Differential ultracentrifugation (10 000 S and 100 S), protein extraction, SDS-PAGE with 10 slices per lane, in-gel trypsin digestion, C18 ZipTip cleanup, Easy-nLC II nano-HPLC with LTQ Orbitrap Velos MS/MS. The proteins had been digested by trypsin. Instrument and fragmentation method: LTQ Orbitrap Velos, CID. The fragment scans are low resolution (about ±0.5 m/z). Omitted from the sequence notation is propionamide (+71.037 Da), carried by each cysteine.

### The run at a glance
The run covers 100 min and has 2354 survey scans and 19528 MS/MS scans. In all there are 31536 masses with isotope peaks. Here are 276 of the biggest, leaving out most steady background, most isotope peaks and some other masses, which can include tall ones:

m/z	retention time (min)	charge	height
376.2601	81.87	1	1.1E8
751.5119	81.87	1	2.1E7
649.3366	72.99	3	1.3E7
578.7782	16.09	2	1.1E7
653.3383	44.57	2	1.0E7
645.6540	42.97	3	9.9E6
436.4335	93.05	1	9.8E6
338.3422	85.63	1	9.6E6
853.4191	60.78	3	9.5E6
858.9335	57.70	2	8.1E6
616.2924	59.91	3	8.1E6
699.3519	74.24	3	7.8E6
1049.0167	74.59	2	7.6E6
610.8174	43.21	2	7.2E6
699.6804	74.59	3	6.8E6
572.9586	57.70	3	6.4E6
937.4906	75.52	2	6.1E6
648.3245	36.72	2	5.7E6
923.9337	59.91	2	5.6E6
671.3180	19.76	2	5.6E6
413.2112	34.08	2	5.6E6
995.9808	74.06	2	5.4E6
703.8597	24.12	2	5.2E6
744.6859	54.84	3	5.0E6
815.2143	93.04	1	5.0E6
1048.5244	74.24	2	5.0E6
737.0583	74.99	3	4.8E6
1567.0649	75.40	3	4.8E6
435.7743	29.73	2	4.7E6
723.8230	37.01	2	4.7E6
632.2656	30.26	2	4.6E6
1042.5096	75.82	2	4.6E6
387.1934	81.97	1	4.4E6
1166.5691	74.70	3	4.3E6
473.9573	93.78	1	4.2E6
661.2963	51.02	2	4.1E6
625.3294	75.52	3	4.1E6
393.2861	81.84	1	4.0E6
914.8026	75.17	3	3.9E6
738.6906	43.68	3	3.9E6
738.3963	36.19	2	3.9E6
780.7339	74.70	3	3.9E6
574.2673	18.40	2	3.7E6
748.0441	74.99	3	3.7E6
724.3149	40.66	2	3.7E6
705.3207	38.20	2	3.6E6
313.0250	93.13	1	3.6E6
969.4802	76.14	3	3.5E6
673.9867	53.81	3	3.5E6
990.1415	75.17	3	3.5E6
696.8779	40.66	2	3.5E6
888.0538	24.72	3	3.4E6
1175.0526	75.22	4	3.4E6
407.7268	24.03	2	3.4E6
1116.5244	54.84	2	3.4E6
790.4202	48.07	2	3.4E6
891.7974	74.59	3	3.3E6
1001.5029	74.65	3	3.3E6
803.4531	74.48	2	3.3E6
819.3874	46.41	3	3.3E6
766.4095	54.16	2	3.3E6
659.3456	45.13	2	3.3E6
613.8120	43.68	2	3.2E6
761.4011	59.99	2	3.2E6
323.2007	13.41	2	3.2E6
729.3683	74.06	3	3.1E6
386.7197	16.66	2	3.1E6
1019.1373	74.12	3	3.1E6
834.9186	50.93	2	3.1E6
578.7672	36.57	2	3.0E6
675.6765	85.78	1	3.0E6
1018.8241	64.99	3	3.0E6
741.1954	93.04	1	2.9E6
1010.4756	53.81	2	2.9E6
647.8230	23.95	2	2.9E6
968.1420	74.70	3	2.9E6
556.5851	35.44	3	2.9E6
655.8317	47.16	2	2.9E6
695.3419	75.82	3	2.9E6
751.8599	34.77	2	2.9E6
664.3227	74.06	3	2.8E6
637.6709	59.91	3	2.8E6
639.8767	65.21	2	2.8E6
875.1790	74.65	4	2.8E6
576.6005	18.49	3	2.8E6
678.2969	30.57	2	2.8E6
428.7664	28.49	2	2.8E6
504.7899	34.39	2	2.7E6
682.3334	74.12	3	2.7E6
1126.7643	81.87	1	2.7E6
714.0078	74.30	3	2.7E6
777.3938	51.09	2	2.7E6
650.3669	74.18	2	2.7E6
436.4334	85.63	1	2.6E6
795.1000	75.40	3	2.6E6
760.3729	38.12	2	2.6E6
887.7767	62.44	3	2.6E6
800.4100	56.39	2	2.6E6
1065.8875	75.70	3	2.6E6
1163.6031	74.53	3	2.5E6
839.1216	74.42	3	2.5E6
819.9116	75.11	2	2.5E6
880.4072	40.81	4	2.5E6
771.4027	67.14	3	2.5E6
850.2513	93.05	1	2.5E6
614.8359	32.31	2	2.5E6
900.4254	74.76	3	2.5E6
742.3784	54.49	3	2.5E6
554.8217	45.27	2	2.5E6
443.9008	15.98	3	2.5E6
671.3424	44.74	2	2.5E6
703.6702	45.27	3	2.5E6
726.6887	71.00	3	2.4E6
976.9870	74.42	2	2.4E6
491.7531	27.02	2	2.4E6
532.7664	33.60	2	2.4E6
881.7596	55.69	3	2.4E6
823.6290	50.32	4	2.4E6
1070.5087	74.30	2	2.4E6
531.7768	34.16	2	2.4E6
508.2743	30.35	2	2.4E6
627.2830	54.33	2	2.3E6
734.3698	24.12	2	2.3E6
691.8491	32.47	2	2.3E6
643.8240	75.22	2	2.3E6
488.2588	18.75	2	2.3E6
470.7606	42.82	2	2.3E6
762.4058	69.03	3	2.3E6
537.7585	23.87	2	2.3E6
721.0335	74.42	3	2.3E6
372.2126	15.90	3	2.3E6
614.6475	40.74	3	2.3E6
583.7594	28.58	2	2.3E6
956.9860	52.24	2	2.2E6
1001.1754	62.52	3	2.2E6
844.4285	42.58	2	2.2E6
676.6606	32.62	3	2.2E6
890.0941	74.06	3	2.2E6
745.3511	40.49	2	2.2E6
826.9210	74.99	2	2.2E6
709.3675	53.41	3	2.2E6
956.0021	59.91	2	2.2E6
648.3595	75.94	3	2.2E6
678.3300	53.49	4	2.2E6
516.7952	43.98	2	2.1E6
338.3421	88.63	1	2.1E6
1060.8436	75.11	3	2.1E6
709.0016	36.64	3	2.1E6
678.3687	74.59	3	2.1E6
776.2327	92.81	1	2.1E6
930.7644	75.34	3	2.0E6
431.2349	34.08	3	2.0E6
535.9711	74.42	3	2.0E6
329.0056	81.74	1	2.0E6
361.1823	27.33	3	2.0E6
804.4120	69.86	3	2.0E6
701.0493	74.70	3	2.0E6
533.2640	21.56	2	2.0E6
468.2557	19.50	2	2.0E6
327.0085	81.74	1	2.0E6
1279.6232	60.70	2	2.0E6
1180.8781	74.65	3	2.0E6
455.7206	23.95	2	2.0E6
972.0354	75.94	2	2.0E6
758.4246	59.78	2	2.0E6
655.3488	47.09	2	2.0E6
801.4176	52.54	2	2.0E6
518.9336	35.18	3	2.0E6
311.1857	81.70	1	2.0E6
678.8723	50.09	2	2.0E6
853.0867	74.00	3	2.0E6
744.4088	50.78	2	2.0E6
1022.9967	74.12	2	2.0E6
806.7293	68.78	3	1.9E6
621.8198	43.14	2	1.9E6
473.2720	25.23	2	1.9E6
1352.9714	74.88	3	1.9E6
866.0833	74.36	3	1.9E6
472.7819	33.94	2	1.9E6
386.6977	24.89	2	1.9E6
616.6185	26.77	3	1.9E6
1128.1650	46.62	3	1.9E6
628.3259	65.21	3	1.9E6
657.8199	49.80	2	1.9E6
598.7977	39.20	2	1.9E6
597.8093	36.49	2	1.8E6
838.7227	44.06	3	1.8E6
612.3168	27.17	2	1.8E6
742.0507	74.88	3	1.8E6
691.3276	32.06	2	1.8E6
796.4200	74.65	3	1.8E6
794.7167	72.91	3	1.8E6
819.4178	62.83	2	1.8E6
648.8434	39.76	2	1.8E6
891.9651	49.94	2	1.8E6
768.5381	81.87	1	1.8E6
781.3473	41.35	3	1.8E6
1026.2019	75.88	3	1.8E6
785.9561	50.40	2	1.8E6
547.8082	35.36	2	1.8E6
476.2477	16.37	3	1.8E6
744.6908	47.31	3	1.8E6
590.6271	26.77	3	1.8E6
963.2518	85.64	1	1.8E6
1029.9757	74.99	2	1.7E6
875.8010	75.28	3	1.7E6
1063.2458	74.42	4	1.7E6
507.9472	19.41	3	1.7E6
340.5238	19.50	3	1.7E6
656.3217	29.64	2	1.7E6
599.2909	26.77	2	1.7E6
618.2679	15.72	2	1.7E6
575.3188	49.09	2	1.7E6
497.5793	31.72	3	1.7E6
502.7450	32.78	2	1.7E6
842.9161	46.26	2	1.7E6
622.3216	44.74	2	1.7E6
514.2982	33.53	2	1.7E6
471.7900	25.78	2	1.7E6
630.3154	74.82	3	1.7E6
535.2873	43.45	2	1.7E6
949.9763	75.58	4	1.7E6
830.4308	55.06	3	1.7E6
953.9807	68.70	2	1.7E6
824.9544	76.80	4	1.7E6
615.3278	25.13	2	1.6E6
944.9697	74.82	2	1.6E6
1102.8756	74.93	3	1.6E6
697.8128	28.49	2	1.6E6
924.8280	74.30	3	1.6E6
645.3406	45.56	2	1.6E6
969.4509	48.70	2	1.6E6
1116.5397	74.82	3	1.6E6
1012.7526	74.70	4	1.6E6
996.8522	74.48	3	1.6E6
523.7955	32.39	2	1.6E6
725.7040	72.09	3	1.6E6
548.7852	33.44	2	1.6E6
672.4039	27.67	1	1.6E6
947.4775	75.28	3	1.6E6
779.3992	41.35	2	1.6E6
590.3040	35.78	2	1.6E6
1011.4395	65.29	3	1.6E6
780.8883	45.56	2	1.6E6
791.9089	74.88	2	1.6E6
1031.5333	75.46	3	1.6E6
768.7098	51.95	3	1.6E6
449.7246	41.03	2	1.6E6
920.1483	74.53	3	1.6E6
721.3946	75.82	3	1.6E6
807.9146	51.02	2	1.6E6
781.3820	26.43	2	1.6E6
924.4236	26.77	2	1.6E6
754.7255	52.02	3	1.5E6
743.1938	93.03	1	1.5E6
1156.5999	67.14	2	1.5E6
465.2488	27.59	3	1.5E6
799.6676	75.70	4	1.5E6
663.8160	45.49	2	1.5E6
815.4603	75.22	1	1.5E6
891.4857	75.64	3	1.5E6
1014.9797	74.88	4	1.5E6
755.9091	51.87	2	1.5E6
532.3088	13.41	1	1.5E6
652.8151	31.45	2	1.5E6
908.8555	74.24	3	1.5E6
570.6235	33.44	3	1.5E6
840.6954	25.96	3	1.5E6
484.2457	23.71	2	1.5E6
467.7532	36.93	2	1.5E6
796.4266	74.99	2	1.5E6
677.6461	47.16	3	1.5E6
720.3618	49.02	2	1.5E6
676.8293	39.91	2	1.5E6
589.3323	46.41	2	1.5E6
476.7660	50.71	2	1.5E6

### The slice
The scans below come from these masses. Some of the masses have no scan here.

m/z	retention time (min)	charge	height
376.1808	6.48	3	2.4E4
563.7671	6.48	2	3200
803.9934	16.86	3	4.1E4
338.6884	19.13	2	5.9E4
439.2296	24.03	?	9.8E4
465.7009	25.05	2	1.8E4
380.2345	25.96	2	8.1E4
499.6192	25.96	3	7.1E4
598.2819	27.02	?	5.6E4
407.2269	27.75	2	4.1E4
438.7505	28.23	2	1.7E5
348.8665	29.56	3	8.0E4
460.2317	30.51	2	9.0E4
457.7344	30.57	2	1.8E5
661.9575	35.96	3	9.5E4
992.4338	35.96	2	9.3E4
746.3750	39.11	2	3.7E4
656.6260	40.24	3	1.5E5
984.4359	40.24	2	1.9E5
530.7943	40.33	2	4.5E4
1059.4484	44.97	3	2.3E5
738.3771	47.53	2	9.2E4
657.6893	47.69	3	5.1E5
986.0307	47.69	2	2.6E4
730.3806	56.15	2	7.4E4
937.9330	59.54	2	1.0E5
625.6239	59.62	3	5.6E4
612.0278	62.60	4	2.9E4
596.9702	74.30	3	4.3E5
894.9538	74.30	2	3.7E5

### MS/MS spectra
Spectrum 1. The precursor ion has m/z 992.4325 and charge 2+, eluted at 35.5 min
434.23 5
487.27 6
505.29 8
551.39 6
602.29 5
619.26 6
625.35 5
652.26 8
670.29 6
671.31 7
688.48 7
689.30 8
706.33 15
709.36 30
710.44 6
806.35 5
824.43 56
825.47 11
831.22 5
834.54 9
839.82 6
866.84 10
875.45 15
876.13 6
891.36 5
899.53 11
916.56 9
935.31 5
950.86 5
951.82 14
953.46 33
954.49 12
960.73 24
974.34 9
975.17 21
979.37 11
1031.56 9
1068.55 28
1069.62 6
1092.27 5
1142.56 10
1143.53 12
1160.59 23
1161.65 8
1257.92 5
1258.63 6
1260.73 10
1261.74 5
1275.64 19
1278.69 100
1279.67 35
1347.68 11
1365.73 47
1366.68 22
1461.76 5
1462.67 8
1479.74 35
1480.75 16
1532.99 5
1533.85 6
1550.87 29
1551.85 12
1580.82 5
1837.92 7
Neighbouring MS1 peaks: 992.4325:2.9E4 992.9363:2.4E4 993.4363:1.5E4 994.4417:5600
Possible sequences:
  SM(ox)AQANSPLDEDGTFQEK: 99%
Fragment ions: b4 at 434.23 | b5-H2O at 487.27 | b5 at 505.29 | y4 at 551.39 | b6-NH3 at 602.29 | b6 at 619.26 | y5 at 652.26 | b7-H2O at 688.48 | b7-NH3 at 689.30 | b7 at 706.33 | y6 at 709.36 | y6 M+1 at 710.44 | y7 at 824.43 | y7 M+1 at 825.47 | y16++ at 875.45 | b9-NH3 at 899.53 | b9 at 916.56 | y8 at 953.46 | y8 M+1 at 954.49 | b10 at 1031.56 | y9 at 1068.55 | y9 M+1 at 1069.62 | b11-H2O at 1142.56 | b11-NH3 at 1143.53 | b11 at 1160.59 | b11 M+1 at 1161.65 | b12-NH3 at 1258.63 | y11-H2O at 1260.73 | b12 at 1275.64 | y11 at 1278.69 | y11 M+1 at 1279.67 | y12-H2O at 1347.68 | y12 at 1365.73 | y12 M+1 at 1366.68 | y13-H2O at 1461.76 | y13-NH3 at 1462.67 | y13 at 1479.74 | y13 M+1 at 1480.75 | y14-NH3 at 1533.85 | y14 at 1550.87 | y14 M+1 at 1551.85 | b15 at 1580.82 | b17 at 1837.92

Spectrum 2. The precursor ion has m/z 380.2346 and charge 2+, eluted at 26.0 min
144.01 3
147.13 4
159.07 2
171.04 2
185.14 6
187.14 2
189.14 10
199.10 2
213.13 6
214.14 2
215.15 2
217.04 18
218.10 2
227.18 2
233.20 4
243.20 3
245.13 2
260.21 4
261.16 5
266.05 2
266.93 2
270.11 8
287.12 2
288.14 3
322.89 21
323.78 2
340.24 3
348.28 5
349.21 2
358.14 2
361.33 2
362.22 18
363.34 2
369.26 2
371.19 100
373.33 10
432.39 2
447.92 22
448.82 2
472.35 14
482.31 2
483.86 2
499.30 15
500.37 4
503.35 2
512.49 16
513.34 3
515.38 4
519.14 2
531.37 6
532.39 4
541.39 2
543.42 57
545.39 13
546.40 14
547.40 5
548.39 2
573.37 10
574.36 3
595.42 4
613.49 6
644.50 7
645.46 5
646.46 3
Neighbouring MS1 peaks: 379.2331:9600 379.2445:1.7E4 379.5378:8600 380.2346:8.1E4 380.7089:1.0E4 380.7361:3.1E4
Possible sequences:
  DTAVLIK: 99%
Fragment ions: y1 at 147.13 | a2 at 189.14 | b2-H2O at 199.10 | b2 at 217.04 | y2-NH3 at 243.20 | b3-H2O at 270.11 | b3 at 288.14 | y6++ at 322.89 | precursor-H2O++ at 371.19 | y3 at 373.33 | y4 at 472.35 | b5-H2O at 482.31 | y5 at 543.42 | b6-H2O at 595.42 | b6 at 613.49 | y6 at 644.50

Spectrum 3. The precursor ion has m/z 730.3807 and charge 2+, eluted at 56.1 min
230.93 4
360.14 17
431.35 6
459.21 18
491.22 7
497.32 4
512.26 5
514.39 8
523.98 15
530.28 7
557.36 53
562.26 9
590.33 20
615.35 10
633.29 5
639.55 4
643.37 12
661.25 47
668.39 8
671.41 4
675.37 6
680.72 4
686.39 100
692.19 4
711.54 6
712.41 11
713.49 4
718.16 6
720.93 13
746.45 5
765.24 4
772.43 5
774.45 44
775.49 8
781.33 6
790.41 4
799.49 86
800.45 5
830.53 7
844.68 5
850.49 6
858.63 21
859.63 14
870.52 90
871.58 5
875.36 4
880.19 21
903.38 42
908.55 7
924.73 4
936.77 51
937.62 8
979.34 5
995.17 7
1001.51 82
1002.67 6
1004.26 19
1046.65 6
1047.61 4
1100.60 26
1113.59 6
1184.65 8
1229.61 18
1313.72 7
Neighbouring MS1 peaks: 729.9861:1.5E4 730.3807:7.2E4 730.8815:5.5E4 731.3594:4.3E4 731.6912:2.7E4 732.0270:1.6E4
Possible sequences:
  VMEVMAIEPLAEK: 99%
Fragment ions: b3 at 360.14 | a4 at 431.35 | b4 at 459.21 | y5 at 557.36 | a5 at 562.26 | b5 at 590.33 | y11++ at 615.35 | a6 at 633.29 | b6-H2O at 643.37 | b6 at 661.25 | y6-H2O at 668.39 | y6 at 686.39 | a7 at 746.45 | b7 at 774.45 | b7 M+1 at 775.49 | y7 at 799.49 | y7 M+1 at 800.45 | y8 at 870.52 | y8 M+1 at 871.58 | b8 at 903.38 | y9 at 1001.51 | y9 M+1 at 1002.67 | y10 at 1100.60 | b10 at 1113.59 | b11 at 1184.65 | y11 at 1229.61 | b12 at 1313.72

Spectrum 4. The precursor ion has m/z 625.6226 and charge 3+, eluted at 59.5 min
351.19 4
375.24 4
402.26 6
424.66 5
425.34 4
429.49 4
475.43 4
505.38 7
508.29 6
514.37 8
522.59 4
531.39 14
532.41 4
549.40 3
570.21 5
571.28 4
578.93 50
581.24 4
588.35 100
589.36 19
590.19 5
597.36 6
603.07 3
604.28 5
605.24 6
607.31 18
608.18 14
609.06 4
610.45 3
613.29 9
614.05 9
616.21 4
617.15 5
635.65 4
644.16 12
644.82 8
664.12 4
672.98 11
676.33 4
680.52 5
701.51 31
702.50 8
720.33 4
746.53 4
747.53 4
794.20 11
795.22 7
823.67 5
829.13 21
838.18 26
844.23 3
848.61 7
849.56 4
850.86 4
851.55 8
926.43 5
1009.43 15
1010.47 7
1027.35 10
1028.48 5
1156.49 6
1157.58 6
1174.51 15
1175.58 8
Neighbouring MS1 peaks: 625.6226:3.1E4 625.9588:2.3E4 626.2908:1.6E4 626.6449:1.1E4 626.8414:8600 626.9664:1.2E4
Possible sequences:
  TVNSDYDMTFLGENIR: 99%
Fragment ions: y8++ at 475.43 | b9++ or y4-NH3 at 514.37 | y4 at 531.39 | y4 M+1 at 532.41 | b10-H2O++ at 578.93 | y5 at 588.35 | y5 M+1 at 589.36 | b11++ at 644.16 | b12++ at 672.98 | y6 at 701.51 | y6 M+1 at 702.50 | b14++ at 794.20 | y14-H2O++ at 829.13 | y14++ at 838.18 | y7 at 848.61 | y7 M+1 at 849.56 | b8 at 926.43 | b9-H2O at 1009.43 | b9-H2O M+1 at 1010.47 | b9 at 1027.35 | b9 M+1 at 1028.48 | b10 at 1174.51 | b10 M+1 at 1175.58

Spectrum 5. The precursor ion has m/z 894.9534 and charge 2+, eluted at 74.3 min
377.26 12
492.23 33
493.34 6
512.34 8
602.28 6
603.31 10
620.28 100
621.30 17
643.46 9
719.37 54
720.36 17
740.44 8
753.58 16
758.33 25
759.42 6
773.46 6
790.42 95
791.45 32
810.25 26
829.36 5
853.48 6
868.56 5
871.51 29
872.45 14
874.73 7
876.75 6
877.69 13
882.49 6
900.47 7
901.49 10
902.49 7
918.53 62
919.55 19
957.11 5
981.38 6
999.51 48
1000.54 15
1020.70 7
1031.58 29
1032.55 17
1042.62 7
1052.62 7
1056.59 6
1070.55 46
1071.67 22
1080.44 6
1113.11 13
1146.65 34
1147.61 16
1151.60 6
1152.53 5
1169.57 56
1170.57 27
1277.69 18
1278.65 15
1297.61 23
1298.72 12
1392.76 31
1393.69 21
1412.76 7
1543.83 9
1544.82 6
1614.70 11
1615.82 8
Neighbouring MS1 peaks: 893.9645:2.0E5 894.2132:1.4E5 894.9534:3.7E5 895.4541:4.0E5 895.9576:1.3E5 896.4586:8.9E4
Possible sequences:
  VALLDMDLQAVQDMAR: 99%
Fragment ions: y3 at 377.26 | y4 at 492.23 | y4 M+1 at 493.34 | b5 at 512.34 | y5-H2O at 602.28 | y5-NH3 at 603.31 | y5 at 620.28 | y5 M+1 at 621.30 | b6 at 643.46 | y6 at 719.37 | y6 M+1 at 720.36 | b7-H2O at 740.44 | y13++ at 753.58 | b7 at 758.33 | b7 M+1 at 759.42 | y7-NH3 at 773.46 | y7 at 790.42 | y7 M+1 at 791.45 | y14++ at 810.25 | b8-H2O at 853.48 | b8 at 871.51 | b8 M+1 at 872.45 | y8-H2O at 900.47 | y8-NH3 at 901.49 | y8-NH3 M+1 at 902.49 | y8 at 918.53 | y8 M+1 at 919.55 | b9-H2O at 981.38 | b9 at 999.51 | b9 M+1 at 1000.54 | y9 at 1031.58 | y9 M+1 at 1032.55 | a10 at 1042.62 | b10-H2O at 1052.62 | b10 at 1070.55 | b10 M+1 at 1071.67 | y10 at 1146.65 | y10 M+1 at 1147.61 | b11-H2O at 1151.60 | b11 at 1169.57 | b11 M+1 at 1170.57 | y11 at 1277.69 | y11 M+1 at 1278.65 | b12 at 1297.61 | b12 M+1 at 1298.72 | y12 at 1392.76 | y12 M+1 at 1393.69 | b13 at 1412.76 | b14 at 1543.83 | b14 M+1 at 1544.82 | b15 at 1614.70 | b15 M+1 at 1615.82

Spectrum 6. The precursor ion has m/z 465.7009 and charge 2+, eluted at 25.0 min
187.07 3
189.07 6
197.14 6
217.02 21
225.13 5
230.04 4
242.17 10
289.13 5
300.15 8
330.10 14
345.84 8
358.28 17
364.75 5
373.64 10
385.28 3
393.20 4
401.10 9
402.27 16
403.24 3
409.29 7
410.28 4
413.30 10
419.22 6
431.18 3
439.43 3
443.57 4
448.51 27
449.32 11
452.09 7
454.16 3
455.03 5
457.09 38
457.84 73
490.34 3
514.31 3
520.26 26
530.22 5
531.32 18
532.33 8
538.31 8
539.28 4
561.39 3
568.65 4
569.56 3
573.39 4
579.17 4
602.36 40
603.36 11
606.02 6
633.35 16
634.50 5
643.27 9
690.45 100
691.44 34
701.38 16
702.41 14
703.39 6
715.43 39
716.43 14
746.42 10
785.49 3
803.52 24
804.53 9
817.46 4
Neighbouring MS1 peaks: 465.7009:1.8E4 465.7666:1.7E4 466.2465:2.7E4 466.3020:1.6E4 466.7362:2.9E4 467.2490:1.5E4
Possible sequences:
  NDYEFSR: 75%
Fragment ions: b2 at 230.04 | b3 at 393.20 | y3 at 409.29 | precursor-H2O++ at 457.09 | y4-H2O at 520.26 | y4 at 538.31 | y5 at 701.38

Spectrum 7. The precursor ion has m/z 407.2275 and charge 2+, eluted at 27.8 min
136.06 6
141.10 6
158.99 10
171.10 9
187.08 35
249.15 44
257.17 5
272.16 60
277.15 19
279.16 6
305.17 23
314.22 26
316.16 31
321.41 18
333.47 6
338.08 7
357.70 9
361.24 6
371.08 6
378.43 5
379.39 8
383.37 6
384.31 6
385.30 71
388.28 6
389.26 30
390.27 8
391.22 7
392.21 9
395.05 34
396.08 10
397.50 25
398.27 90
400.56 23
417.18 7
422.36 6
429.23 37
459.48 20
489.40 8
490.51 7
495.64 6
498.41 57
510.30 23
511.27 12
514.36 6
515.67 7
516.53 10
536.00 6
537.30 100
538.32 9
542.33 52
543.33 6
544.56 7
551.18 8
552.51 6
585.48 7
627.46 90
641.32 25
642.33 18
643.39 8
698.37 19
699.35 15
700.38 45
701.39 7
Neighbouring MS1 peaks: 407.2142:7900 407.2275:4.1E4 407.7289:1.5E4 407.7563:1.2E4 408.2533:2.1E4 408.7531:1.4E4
Possible sequences:
  GEELLPR: 98%
Fragment ions: b2 at 187.08 | y2 at 272.16 | y5++ at 314.22 | b3 at 316.16 | y3 at 385.30 | precursor-H2O++ at 398.27 | b4 at 429.23 | y4 at 498.41 | a5 at 514.36 | b5 at 542.33 | b5 M+1 at 543.33 | y5 at 627.46

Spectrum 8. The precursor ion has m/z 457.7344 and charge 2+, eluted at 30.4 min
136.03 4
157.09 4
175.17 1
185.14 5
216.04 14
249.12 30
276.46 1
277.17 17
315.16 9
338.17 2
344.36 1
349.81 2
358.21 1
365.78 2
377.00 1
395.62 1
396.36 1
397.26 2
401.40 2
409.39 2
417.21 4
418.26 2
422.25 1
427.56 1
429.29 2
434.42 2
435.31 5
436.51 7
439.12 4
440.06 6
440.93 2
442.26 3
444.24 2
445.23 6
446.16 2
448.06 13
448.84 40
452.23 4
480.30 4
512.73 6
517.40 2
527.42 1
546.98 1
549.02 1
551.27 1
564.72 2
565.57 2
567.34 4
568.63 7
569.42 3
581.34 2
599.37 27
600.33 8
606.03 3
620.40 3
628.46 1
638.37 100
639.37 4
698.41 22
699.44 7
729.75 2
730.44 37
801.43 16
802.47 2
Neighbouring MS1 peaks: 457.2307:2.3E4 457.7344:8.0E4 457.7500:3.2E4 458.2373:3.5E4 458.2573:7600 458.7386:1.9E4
Possible sequences:
  IYGTAFDK: 99%
Fragment ions: imm Y at 136.03 | a2 at 249.12 | b2 at 277.17 | b4-H2O at 417.21 | b4-H2O M+1 at 418.26 | b4 at 435.31 | precursor-H2O++ at 448.84 | y4 at 480.30 | y5 at 581.34 | y6-H2O at 620.40 | y6 at 638.37 | y6 M+1 at 639.37 | y7 at 801.43 | y7 M+1 at 802.47

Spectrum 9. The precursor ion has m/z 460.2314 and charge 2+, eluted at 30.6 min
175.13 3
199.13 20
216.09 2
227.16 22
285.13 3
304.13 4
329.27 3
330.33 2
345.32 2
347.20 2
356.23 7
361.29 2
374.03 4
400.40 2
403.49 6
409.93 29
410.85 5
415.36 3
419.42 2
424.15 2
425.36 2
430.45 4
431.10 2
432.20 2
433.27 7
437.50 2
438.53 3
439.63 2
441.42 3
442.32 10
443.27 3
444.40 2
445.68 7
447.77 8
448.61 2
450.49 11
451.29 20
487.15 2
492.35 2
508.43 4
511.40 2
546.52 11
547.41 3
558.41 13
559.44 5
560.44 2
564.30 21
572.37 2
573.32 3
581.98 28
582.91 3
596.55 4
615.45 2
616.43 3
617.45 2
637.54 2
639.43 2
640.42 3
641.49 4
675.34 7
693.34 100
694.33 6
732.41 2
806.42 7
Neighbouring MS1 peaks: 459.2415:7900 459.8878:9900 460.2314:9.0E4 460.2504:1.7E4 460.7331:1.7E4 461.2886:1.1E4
Possible sequences:
  LLEMEER: 99%
Fragment ions: y1 at 175.13 | a2 at 199.13 | b2 at 227.16 | y2 at 304.13 | b3 at 356.23 | y3 at 433.27 | precursor-H2O++ at 451.29 | y4 at 564.30 | b5 at 616.43 | b5 M+1 at 617.45 | y5-H2O at 675.34 | y5 at 693.34 | y5 M+1 at 694.33 | y6 at 806.42

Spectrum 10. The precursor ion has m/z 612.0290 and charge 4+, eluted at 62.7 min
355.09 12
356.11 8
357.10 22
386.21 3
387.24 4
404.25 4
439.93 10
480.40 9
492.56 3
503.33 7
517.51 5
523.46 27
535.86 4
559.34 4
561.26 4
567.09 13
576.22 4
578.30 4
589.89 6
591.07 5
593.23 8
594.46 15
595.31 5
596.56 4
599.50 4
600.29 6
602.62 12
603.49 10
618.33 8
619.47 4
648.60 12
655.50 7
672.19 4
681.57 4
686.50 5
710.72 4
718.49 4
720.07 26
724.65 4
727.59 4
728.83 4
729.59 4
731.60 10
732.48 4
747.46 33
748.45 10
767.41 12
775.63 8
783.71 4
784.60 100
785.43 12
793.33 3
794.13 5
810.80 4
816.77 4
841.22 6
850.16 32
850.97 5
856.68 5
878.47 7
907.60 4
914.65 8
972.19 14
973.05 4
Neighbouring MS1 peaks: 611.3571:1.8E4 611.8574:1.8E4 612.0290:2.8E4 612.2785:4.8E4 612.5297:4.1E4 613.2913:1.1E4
Possible sequences:
  FDFTHFKDISAEEMEDVQEK: 95%
Fragment ions: y3 at 404.25 | y7++ at 439.93 | b12+++ at 480.40 | y4 at 503.33 | b13+++ at 523.46 | y5 at 618.33 | b12++ at 720.07 | y6 at 747.46 | y6 M+1 at 748.45 | b19+++ or a6 at 767.41 | b13-H2O++ at 775.63 | b13++ at 784.60 | b14++ at 850.16 | y7 at 878.47 | b16++ at 972.19

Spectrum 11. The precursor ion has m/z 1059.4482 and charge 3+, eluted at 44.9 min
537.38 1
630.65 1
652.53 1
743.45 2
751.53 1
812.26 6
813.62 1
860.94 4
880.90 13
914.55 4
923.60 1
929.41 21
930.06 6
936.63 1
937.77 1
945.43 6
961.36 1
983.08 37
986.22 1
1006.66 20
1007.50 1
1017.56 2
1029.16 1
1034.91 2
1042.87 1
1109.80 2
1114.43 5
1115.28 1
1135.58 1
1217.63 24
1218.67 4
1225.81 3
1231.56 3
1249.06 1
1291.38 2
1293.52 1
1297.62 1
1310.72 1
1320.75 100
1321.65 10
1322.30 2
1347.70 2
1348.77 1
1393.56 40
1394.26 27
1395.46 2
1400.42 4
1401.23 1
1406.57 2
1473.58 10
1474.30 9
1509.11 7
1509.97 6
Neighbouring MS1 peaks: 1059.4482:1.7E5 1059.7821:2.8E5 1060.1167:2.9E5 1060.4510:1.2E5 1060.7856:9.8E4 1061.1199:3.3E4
Possible sequences: unassigned

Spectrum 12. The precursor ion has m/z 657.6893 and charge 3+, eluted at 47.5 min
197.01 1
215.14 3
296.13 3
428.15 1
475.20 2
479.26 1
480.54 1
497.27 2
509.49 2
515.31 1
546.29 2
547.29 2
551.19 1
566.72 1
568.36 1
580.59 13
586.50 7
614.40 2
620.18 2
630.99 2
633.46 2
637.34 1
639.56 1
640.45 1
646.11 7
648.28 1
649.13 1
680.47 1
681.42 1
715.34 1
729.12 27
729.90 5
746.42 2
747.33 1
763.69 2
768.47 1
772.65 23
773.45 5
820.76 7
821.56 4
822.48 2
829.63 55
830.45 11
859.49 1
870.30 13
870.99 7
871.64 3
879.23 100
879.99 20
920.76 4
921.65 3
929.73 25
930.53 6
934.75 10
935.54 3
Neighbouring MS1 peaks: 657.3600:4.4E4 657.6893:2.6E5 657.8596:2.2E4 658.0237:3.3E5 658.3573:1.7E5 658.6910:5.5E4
Possible sequences:
  ITVNSPVQGDVWKEGLTK: 99%
Fragment ions: b2 at 215.14 | b3-H2O at 296.13 | y16+++ at 586.50 | y17+++ at 620.18 | y13++ at 729.12 | y14++ at 772.65 | y15++ at 829.63 | y16-H2O++ or y16-NH3++ at 870.30 | y16++ at 879.23 | y17++ at 929.73

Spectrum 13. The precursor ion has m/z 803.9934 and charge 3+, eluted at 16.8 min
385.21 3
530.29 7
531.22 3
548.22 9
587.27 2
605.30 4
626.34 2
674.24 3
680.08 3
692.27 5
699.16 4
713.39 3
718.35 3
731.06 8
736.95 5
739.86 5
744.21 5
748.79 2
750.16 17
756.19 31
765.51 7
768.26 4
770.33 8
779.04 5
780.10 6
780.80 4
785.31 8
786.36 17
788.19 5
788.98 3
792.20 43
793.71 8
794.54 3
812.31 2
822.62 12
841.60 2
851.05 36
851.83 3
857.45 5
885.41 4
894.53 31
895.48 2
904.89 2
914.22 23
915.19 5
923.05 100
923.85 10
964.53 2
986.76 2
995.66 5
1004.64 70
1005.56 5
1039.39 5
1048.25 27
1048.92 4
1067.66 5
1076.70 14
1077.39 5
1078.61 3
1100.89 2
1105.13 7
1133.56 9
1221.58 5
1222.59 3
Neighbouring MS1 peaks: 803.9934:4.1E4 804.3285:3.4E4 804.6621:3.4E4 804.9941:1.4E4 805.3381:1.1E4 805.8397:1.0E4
Possible sequences: no confident match

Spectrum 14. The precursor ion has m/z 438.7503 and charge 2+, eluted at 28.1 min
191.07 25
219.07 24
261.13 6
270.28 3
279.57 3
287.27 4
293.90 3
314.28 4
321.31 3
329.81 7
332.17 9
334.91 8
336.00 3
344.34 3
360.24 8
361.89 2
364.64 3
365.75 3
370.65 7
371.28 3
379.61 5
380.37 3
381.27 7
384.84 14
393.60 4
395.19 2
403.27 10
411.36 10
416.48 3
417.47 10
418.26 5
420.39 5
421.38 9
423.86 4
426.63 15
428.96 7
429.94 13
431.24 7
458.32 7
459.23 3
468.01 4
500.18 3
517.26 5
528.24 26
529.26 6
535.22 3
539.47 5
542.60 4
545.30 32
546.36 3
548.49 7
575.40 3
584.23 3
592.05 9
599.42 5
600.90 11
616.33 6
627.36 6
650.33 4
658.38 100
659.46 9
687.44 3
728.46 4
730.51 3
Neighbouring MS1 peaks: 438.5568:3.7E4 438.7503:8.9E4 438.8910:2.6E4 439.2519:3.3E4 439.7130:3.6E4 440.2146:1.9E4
Possible sequences:
  AFLNAVNK: 99%
Fragment ions: a2 at 191.07 | b2 at 219.07 | y2 at 261.13 | b3 at 332.17 | y3 at 360.24 | y7++ at 403.27 | precursor-H2O++ at 429.94 | y4 at 431.24 | b5 at 517.26 | y5-NH3 at 528.24 | y5-NH3 M+1 at 529.26 | y5 at 545.30 | y5 M+1 at 546.36 | b6 at 616.33 | y6 at 658.38 | y6 M+1 at 659.46

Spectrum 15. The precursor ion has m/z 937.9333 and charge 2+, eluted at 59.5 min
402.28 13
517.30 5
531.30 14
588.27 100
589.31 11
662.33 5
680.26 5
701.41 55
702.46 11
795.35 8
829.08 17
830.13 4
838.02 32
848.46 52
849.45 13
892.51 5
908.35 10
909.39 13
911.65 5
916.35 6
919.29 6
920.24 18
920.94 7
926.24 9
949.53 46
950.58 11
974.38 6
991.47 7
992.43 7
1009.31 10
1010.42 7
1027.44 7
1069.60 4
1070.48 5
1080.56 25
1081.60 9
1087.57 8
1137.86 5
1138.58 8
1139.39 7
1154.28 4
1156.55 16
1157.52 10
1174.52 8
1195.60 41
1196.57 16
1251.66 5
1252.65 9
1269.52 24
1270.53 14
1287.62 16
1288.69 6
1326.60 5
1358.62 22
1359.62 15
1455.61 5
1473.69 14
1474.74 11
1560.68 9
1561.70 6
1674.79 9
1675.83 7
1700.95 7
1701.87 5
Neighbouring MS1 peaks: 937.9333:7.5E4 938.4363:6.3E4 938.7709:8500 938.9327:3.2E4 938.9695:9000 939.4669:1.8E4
Same neutral mass as scan 4, at another charge and at about the same time. The peaks in common include that scan's b8, b9, b10, y4, y5, y6, y7 and y14++.
Possible sequences:
  TVNSDYDMTFLGENIR: 99%
Fragment ions: y3 or b4 at 402.28 | b5 at 517.30 | y4 at 531.30 | y5 at 588.27 | y5 M+1 at 589.31 | b6-H2O at 662.33 | b6 at 680.26 | y6 at 701.41 | y6 M+1 at 702.46 | b7 at 795.35 | y14-H2O++ at 829.08 | y14++ at 838.02 | y7 at 848.46 | y7 M+1 at 849.45 | b8-H2O at 908.35 | b8-NH3 at 909.39 | b8 at 926.24 | y8 at 949.53 | y8 M+1 at 950.58 | b9-H2O at 1009.31 | b9 at 1027.44 | y9 at 1080.56 | y9 M+1 at 1081.60 | b10-H2O at 1156.55 | b10-H2O M+1 at 1157.52 | b10 at 1174.52 | y10 at 1195.60 | y10 M+1 at 1196.57 | b11-H2O at 1269.52 | b11 at 1287.62 | b11 M+1 at 1288.69 | b12-H2O at 1326.60 | y11 at 1358.62 | y11 M+1 at 1359.62 | y12 at 1473.69 | y12 M+1 at 1474.74 | y13 at 1560.68 | y13 M+1 at 1561.70 | y14 at 1674.79 | y14 M+1 at 1675.83 | b15 at 1700.95 | b15 M+1 at 1701.87

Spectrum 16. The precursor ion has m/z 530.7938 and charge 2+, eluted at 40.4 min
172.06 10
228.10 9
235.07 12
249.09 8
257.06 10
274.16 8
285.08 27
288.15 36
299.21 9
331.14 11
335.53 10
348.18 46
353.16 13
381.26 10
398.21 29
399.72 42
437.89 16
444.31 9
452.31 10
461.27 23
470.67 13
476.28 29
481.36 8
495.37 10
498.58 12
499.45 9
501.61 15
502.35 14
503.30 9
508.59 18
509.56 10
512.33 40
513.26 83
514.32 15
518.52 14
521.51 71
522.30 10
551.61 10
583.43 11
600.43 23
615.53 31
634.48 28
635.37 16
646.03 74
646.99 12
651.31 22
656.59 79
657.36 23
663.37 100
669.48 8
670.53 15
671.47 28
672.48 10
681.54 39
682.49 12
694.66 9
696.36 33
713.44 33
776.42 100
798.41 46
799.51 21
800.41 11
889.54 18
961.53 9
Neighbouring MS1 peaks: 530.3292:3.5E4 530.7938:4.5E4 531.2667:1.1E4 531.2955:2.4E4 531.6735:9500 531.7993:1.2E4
Possible sequences:
  GNIIMAISNK: 99%
Fragment ions: b2 at 172.06 | a3 at 257.06 | b3 at 285.08 | y3-NH3 at 331.14 | y3 at 348.18 | b4-NH3 at 381.26 | b4 at 398.21 | y4 at 461.27 | y9++ at 502.35 | precursor-H2O++ at 521.51 | b6 at 600.43 | y6 at 663.37 | b7-NH3 at 696.36 | b7 at 713.44 | y7 at 776.42 | y8 at 889.54

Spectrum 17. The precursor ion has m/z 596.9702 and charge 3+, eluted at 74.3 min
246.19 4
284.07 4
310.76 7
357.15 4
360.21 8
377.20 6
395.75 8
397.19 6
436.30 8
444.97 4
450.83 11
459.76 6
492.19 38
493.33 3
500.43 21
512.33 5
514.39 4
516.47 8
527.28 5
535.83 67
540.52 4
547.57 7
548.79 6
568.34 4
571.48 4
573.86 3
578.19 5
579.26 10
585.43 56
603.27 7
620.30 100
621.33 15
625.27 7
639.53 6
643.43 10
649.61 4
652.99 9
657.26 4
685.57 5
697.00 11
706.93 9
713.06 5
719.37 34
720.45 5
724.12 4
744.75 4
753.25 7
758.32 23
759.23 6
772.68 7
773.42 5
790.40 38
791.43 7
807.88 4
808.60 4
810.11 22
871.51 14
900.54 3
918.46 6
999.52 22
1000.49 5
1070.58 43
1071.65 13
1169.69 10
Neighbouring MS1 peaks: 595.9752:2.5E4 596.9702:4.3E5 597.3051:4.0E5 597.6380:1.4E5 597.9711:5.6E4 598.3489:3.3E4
Same neutral mass as scan 5, at another charge and at about the same time. Shared peaks include scan 5's b11, y3, y4, y5, y6, y7, y8 and y14++.
Possible sequences:
  VALLDMDLQAVQDMAR: 99%
Fragment ions: y2 at 246.19 | y5++ at 310.76 | y3-NH3 or y6++ at 360.21 | y3 at 377.20 | y7++ at 395.75 | b8++ at 436.30 | y8-H2O++ at 450.83 | y8++ at 459.76 | y4 at 492.19 | y4 M+1 at 493.33 | b9++ at 500.43 | b5 at 512.33 | y9++ at 516.47 | b10++ at 535.83 | y10++ at 573.86 | b11++ at 585.43 | y5-NH3 at 603.27 | y5 at 620.30 | y5 M+1 at 621.33 | y11++ at 639.53 | b6 at 643.43 | y12++ at 697.00 | b13++ at 706.93 | y6 at 719.37 | y6 M+1 at 720.45 | b7 at 758.32 | b7 M+1 at 759.23 | y7-NH3 at 773.42 | y7 at 790.40 | y7 M+1 at 791.43 | b15++ at 807.88 | y14++ at 810.11 | b8 at 871.51 | y8 at 918.46 | b9 at 999.52 | b9 M+1 at 1000.49 | b10 at 1070.58 | b10 M+1 at 1071.65 | b11 at 1169.69

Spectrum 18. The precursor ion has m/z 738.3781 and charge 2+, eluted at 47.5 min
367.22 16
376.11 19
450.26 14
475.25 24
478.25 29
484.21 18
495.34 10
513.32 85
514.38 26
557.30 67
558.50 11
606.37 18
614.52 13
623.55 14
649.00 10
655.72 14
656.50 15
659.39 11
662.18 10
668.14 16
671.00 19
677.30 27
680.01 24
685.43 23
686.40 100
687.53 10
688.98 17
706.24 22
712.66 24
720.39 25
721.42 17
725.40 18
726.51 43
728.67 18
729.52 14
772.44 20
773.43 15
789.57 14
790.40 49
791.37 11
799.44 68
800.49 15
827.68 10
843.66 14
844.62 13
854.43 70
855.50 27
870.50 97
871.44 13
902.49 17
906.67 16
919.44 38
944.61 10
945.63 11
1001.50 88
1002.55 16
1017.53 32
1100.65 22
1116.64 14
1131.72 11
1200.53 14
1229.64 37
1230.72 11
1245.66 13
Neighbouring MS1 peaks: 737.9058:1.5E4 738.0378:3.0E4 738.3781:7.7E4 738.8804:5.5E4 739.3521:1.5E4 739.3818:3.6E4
Compared with scan 3, this peptide measures about 15.99 Da heavier. Shared peaks include scan 3's y5, y6, y7, y8, y9, y10 and y11. Moved by the same mass: scan 3's b3 to 376.11, b4 to 475.25, b6 to 677.30, b7 to 790.40, b8 to 919.44.
Possible sequences:
  VM(ox)EVMAIEPLAEK: 95%
Fragment ions: b3 at 376.11 | b4 at 475.25 | y5 at 557.30 | b5 or y11-H2O++ at 606.37 | b6 at 677.30 | y6 at 686.40 | y6 M+1 at 687.53 | y12++ at 688.98 | b7-H2O at 772.44 | b7 at 790.40 | b7 M+1 at 791.37 | y7 at 799.44 | y7 M+1 at 800.49 | y8 at 870.50 | y8 M+1 at 871.44 | b8 at 919.44 | y9 at 1001.50 | y9 M+1 at 1002.55 | y10 at 1100.65 | b11 at 1200.53 | y11 at 1229.64 | y11 M+1 at 1230.72

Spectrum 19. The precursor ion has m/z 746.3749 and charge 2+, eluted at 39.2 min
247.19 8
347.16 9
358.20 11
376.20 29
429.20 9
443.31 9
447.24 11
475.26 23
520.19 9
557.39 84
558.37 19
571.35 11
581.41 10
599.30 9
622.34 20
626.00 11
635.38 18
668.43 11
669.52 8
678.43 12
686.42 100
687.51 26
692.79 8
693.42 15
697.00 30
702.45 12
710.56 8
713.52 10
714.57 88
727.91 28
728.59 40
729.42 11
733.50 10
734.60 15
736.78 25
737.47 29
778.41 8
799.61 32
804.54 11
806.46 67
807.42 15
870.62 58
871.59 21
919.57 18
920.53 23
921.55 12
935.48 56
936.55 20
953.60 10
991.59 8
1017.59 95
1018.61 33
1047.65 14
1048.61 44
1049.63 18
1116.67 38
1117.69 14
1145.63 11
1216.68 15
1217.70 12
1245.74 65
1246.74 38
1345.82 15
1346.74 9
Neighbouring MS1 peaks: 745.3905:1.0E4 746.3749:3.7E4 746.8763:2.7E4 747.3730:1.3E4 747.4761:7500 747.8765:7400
Relative to scan 18, the neutral mass is about 15.99 Da heavier. The peaks in common include scan 18's b3, b4, y5, y6, y7 and y8. Moved by the same mass: that scan's b6 to 693.42, b7 to 806.46, b8 to 935.48, b11 to 1216.68, y9 to 1017.59.
Possible sequences:
  VM(ox)EVM(ox)AIEPLAEK: 99%
Fragment ions: b2 at 247.19 | y3 at 347.16 | b3-H2O at 358.20 | b3 at 376.20 | y4-NH3 at 443.31 | a4 at 447.24 | b4 at 475.26 | y5 at 557.39 | y5 M+1 at 558.37 | b5 at 622.34 | y6-H2O at 668.43 | y6 at 686.42 | y6 M+1 at 687.51 | b6 at 693.42 | y12++ at 697.00 | precursor-H2O++ at 737.47 | a7 at 778.41 | y7 at 799.61 | b7 at 806.46 | b7 M+1 at 807.42 | y8 at 870.62 | y8 M+1 at 871.59 | b8 at 935.48 | b8 M+1 at 936.55 | y9 at 1017.59 | y9 M+1 at 1018.61 | y10 at 1116.67 | y10 M+1 at 1117.69 | b10 at 1145.63 | b11 at 1216.68 | b11 M+1 at 1217.70 | y11 at 1245.74 | y11 M+1 at 1246.74 | b12 at 1345.82 | b12 M+1 at 1346.74

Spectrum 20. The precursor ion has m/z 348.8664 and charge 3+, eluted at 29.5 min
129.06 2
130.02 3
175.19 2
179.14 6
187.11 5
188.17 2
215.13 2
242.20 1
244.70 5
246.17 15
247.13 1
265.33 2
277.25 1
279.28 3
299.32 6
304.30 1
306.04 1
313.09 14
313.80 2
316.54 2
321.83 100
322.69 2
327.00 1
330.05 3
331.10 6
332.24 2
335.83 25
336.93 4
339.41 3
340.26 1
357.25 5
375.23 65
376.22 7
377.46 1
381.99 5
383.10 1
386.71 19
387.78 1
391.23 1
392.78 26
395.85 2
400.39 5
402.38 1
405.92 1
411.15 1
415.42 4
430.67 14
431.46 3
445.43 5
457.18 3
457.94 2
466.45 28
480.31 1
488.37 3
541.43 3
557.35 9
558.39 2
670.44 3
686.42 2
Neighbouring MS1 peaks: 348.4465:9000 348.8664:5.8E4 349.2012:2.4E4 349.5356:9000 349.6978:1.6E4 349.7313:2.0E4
Possible sequences:
  LKEWIEAR: 99%
Fragment ions: y4++ at 244.70 | y2 at 246.17 | b4++ at 279.28 | b5++ at 335.83 | y3-H2O at 357.25 | y3 at 375.23 | y3 M+1 at 376.22 | b6++ at 400.39 | y7++ at 466.45 | y4 at 488.37 | b4 at 557.35 | b4 M+1 at 558.39 | b5 at 670.44

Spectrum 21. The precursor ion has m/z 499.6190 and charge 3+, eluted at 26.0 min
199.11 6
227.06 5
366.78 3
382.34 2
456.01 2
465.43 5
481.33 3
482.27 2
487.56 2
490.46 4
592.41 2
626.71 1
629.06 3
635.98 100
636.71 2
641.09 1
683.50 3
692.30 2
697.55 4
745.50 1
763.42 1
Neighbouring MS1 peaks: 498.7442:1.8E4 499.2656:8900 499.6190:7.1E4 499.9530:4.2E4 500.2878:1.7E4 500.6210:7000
Possible sequences:
  LISGKPQEQEVLR: 90%
Fragment ions: a2 at 199.11 | b2 at 227.06 | b5-H2O at 481.33 | y10++ at 592.41 | y11++ at 635.98 | y12-H2O++ at 683.50 | y12++ at 692.30

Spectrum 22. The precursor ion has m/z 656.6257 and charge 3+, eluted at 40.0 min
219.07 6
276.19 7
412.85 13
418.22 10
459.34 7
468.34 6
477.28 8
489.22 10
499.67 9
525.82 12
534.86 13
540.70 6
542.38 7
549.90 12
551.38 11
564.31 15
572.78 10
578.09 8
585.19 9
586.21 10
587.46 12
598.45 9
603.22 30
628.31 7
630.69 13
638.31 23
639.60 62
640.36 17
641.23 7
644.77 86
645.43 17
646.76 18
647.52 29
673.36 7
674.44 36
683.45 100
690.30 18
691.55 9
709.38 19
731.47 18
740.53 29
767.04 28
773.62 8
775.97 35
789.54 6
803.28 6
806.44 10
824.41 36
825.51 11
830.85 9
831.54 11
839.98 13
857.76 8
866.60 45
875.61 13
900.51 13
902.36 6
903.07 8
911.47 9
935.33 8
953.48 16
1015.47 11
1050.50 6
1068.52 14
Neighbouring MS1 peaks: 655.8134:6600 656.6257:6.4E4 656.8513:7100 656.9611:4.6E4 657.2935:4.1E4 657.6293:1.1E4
Relative to scan 1, this peptide measures about 16.00 Da lighter. Recurring here: that scan's y4, y6, y7, y8, y9 and y16++. Shifted by that mass: scan 1's b4 to 418.22, b5 to 489.22, b6 to 603.22, b7 to 690.30, b9 to 900.51.
Possible sequences:
  SMAQANSPLDEDGTFQEK: 99%
Fragment ions: b2 at 219.07 | y2 at 276.19 | y7++ at 412.85 | b4 at 418.22 | y8++ at 477.28 | b5 at 489.22 | y9++ at 534.86 | y4 at 551.38 | b11++ at 572.78 | b6-H2O at 585.19 | b6-NH3 at 586.21 | b6 at 603.22 | y11++ at 639.60 | b7-NH3 at 673.36 | y12-H2O++ at 674.44 | y12++ at 683.45 | b7 at 690.30 | y6 at 709.38 | y13-H2O++ at 731.47 | y13++ at 740.53 | y14-H2O++ at 767.04 | y14++ at 775.97 | y7-H2O at 806.44 | y7 at 824.41 | y7 M+1 at 825.51 | y15++ at 839.98 | y16-H2O++ at 866.60 | y16++ at 875.61 | b9 at 900.51 | b17-H2O++ at 902.36 | b17++ at 911.47 | y8 at 953.48 | b10 at 1015.47 | y9-H2O at 1050.50 | y9 at 1068.52

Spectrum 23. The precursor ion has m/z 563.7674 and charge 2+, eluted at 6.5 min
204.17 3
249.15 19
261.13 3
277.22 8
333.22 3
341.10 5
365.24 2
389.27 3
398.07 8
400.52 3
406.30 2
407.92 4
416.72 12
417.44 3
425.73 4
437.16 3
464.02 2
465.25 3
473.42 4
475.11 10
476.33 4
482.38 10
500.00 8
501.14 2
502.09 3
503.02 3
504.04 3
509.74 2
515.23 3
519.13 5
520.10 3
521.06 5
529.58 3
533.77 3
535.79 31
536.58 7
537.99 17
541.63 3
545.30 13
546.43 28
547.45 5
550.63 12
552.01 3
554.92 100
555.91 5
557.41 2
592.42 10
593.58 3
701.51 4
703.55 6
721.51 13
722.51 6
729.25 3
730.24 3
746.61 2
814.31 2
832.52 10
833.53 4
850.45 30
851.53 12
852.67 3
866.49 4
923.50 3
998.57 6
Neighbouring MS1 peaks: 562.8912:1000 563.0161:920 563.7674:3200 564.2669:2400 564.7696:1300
Possible sequences:
  YIEEGHHGGK: 99%
Fragment ions: y2 at 204.17 | a2 at 249.15 | y3 at 261.13 | b2 at 277.22 | b3 at 406.30 | y8-H2O++ at 416.72 | y9++ at 482.38 | precursor-H2O++ at 554.92 | y6 or b5 at 592.42 | y7 at 721.51 | y7 M+1 at 722.51 | y8-H2O at 832.52 | y8 at 850.45 | y8 M+1 at 851.53 | b7 at 866.49 | b8 at 923.50

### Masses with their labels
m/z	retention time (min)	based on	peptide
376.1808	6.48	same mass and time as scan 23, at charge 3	YIEEGHHGGK
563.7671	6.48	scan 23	YIEEGHHGGK
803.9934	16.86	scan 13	unassigned
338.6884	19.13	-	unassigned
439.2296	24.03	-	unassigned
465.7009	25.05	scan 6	NDYEFSR (uncertain)
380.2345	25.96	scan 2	DTAVLIK
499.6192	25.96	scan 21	LISGKPQEQEVLR
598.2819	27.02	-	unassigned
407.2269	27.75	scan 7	GEELLPR
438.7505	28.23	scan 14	AFLNAVNK
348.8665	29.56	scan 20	LKEWIEAR
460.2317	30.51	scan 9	LLEMEER
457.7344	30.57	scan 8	IYGTAFDK
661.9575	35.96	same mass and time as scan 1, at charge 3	SM(ox)AQANSPLDEDGTFQEK
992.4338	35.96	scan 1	SM(ox)AQANSPLDEDGTFQEK
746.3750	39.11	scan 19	VM(ox)EVM(ox)AIEPLAEK
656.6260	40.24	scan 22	SMAQANSPLDEDGTFQEK
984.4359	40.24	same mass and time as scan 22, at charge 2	SMAQANSPLDEDGTFQEK
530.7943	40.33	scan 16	GNIIMAISNK
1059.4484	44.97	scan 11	unassigned
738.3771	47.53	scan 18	VM(ox)EVMAIEPLAEK
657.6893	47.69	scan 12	ITVNSPVQGDVWKEGLTK
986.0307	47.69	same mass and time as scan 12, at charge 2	ITVNSPVQGDVWKEGLTK
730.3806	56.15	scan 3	VMEVMAIEPLAEK
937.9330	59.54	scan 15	TVNSDYDMTFLGENIR
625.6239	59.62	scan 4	TVNSDYDMTFLGENIR
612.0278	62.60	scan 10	FDFTHFKDISAEEMEDVQEK
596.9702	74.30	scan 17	VALLDMDLQAVQDMAR
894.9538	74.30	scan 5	VALLDMDLQAVQDMAR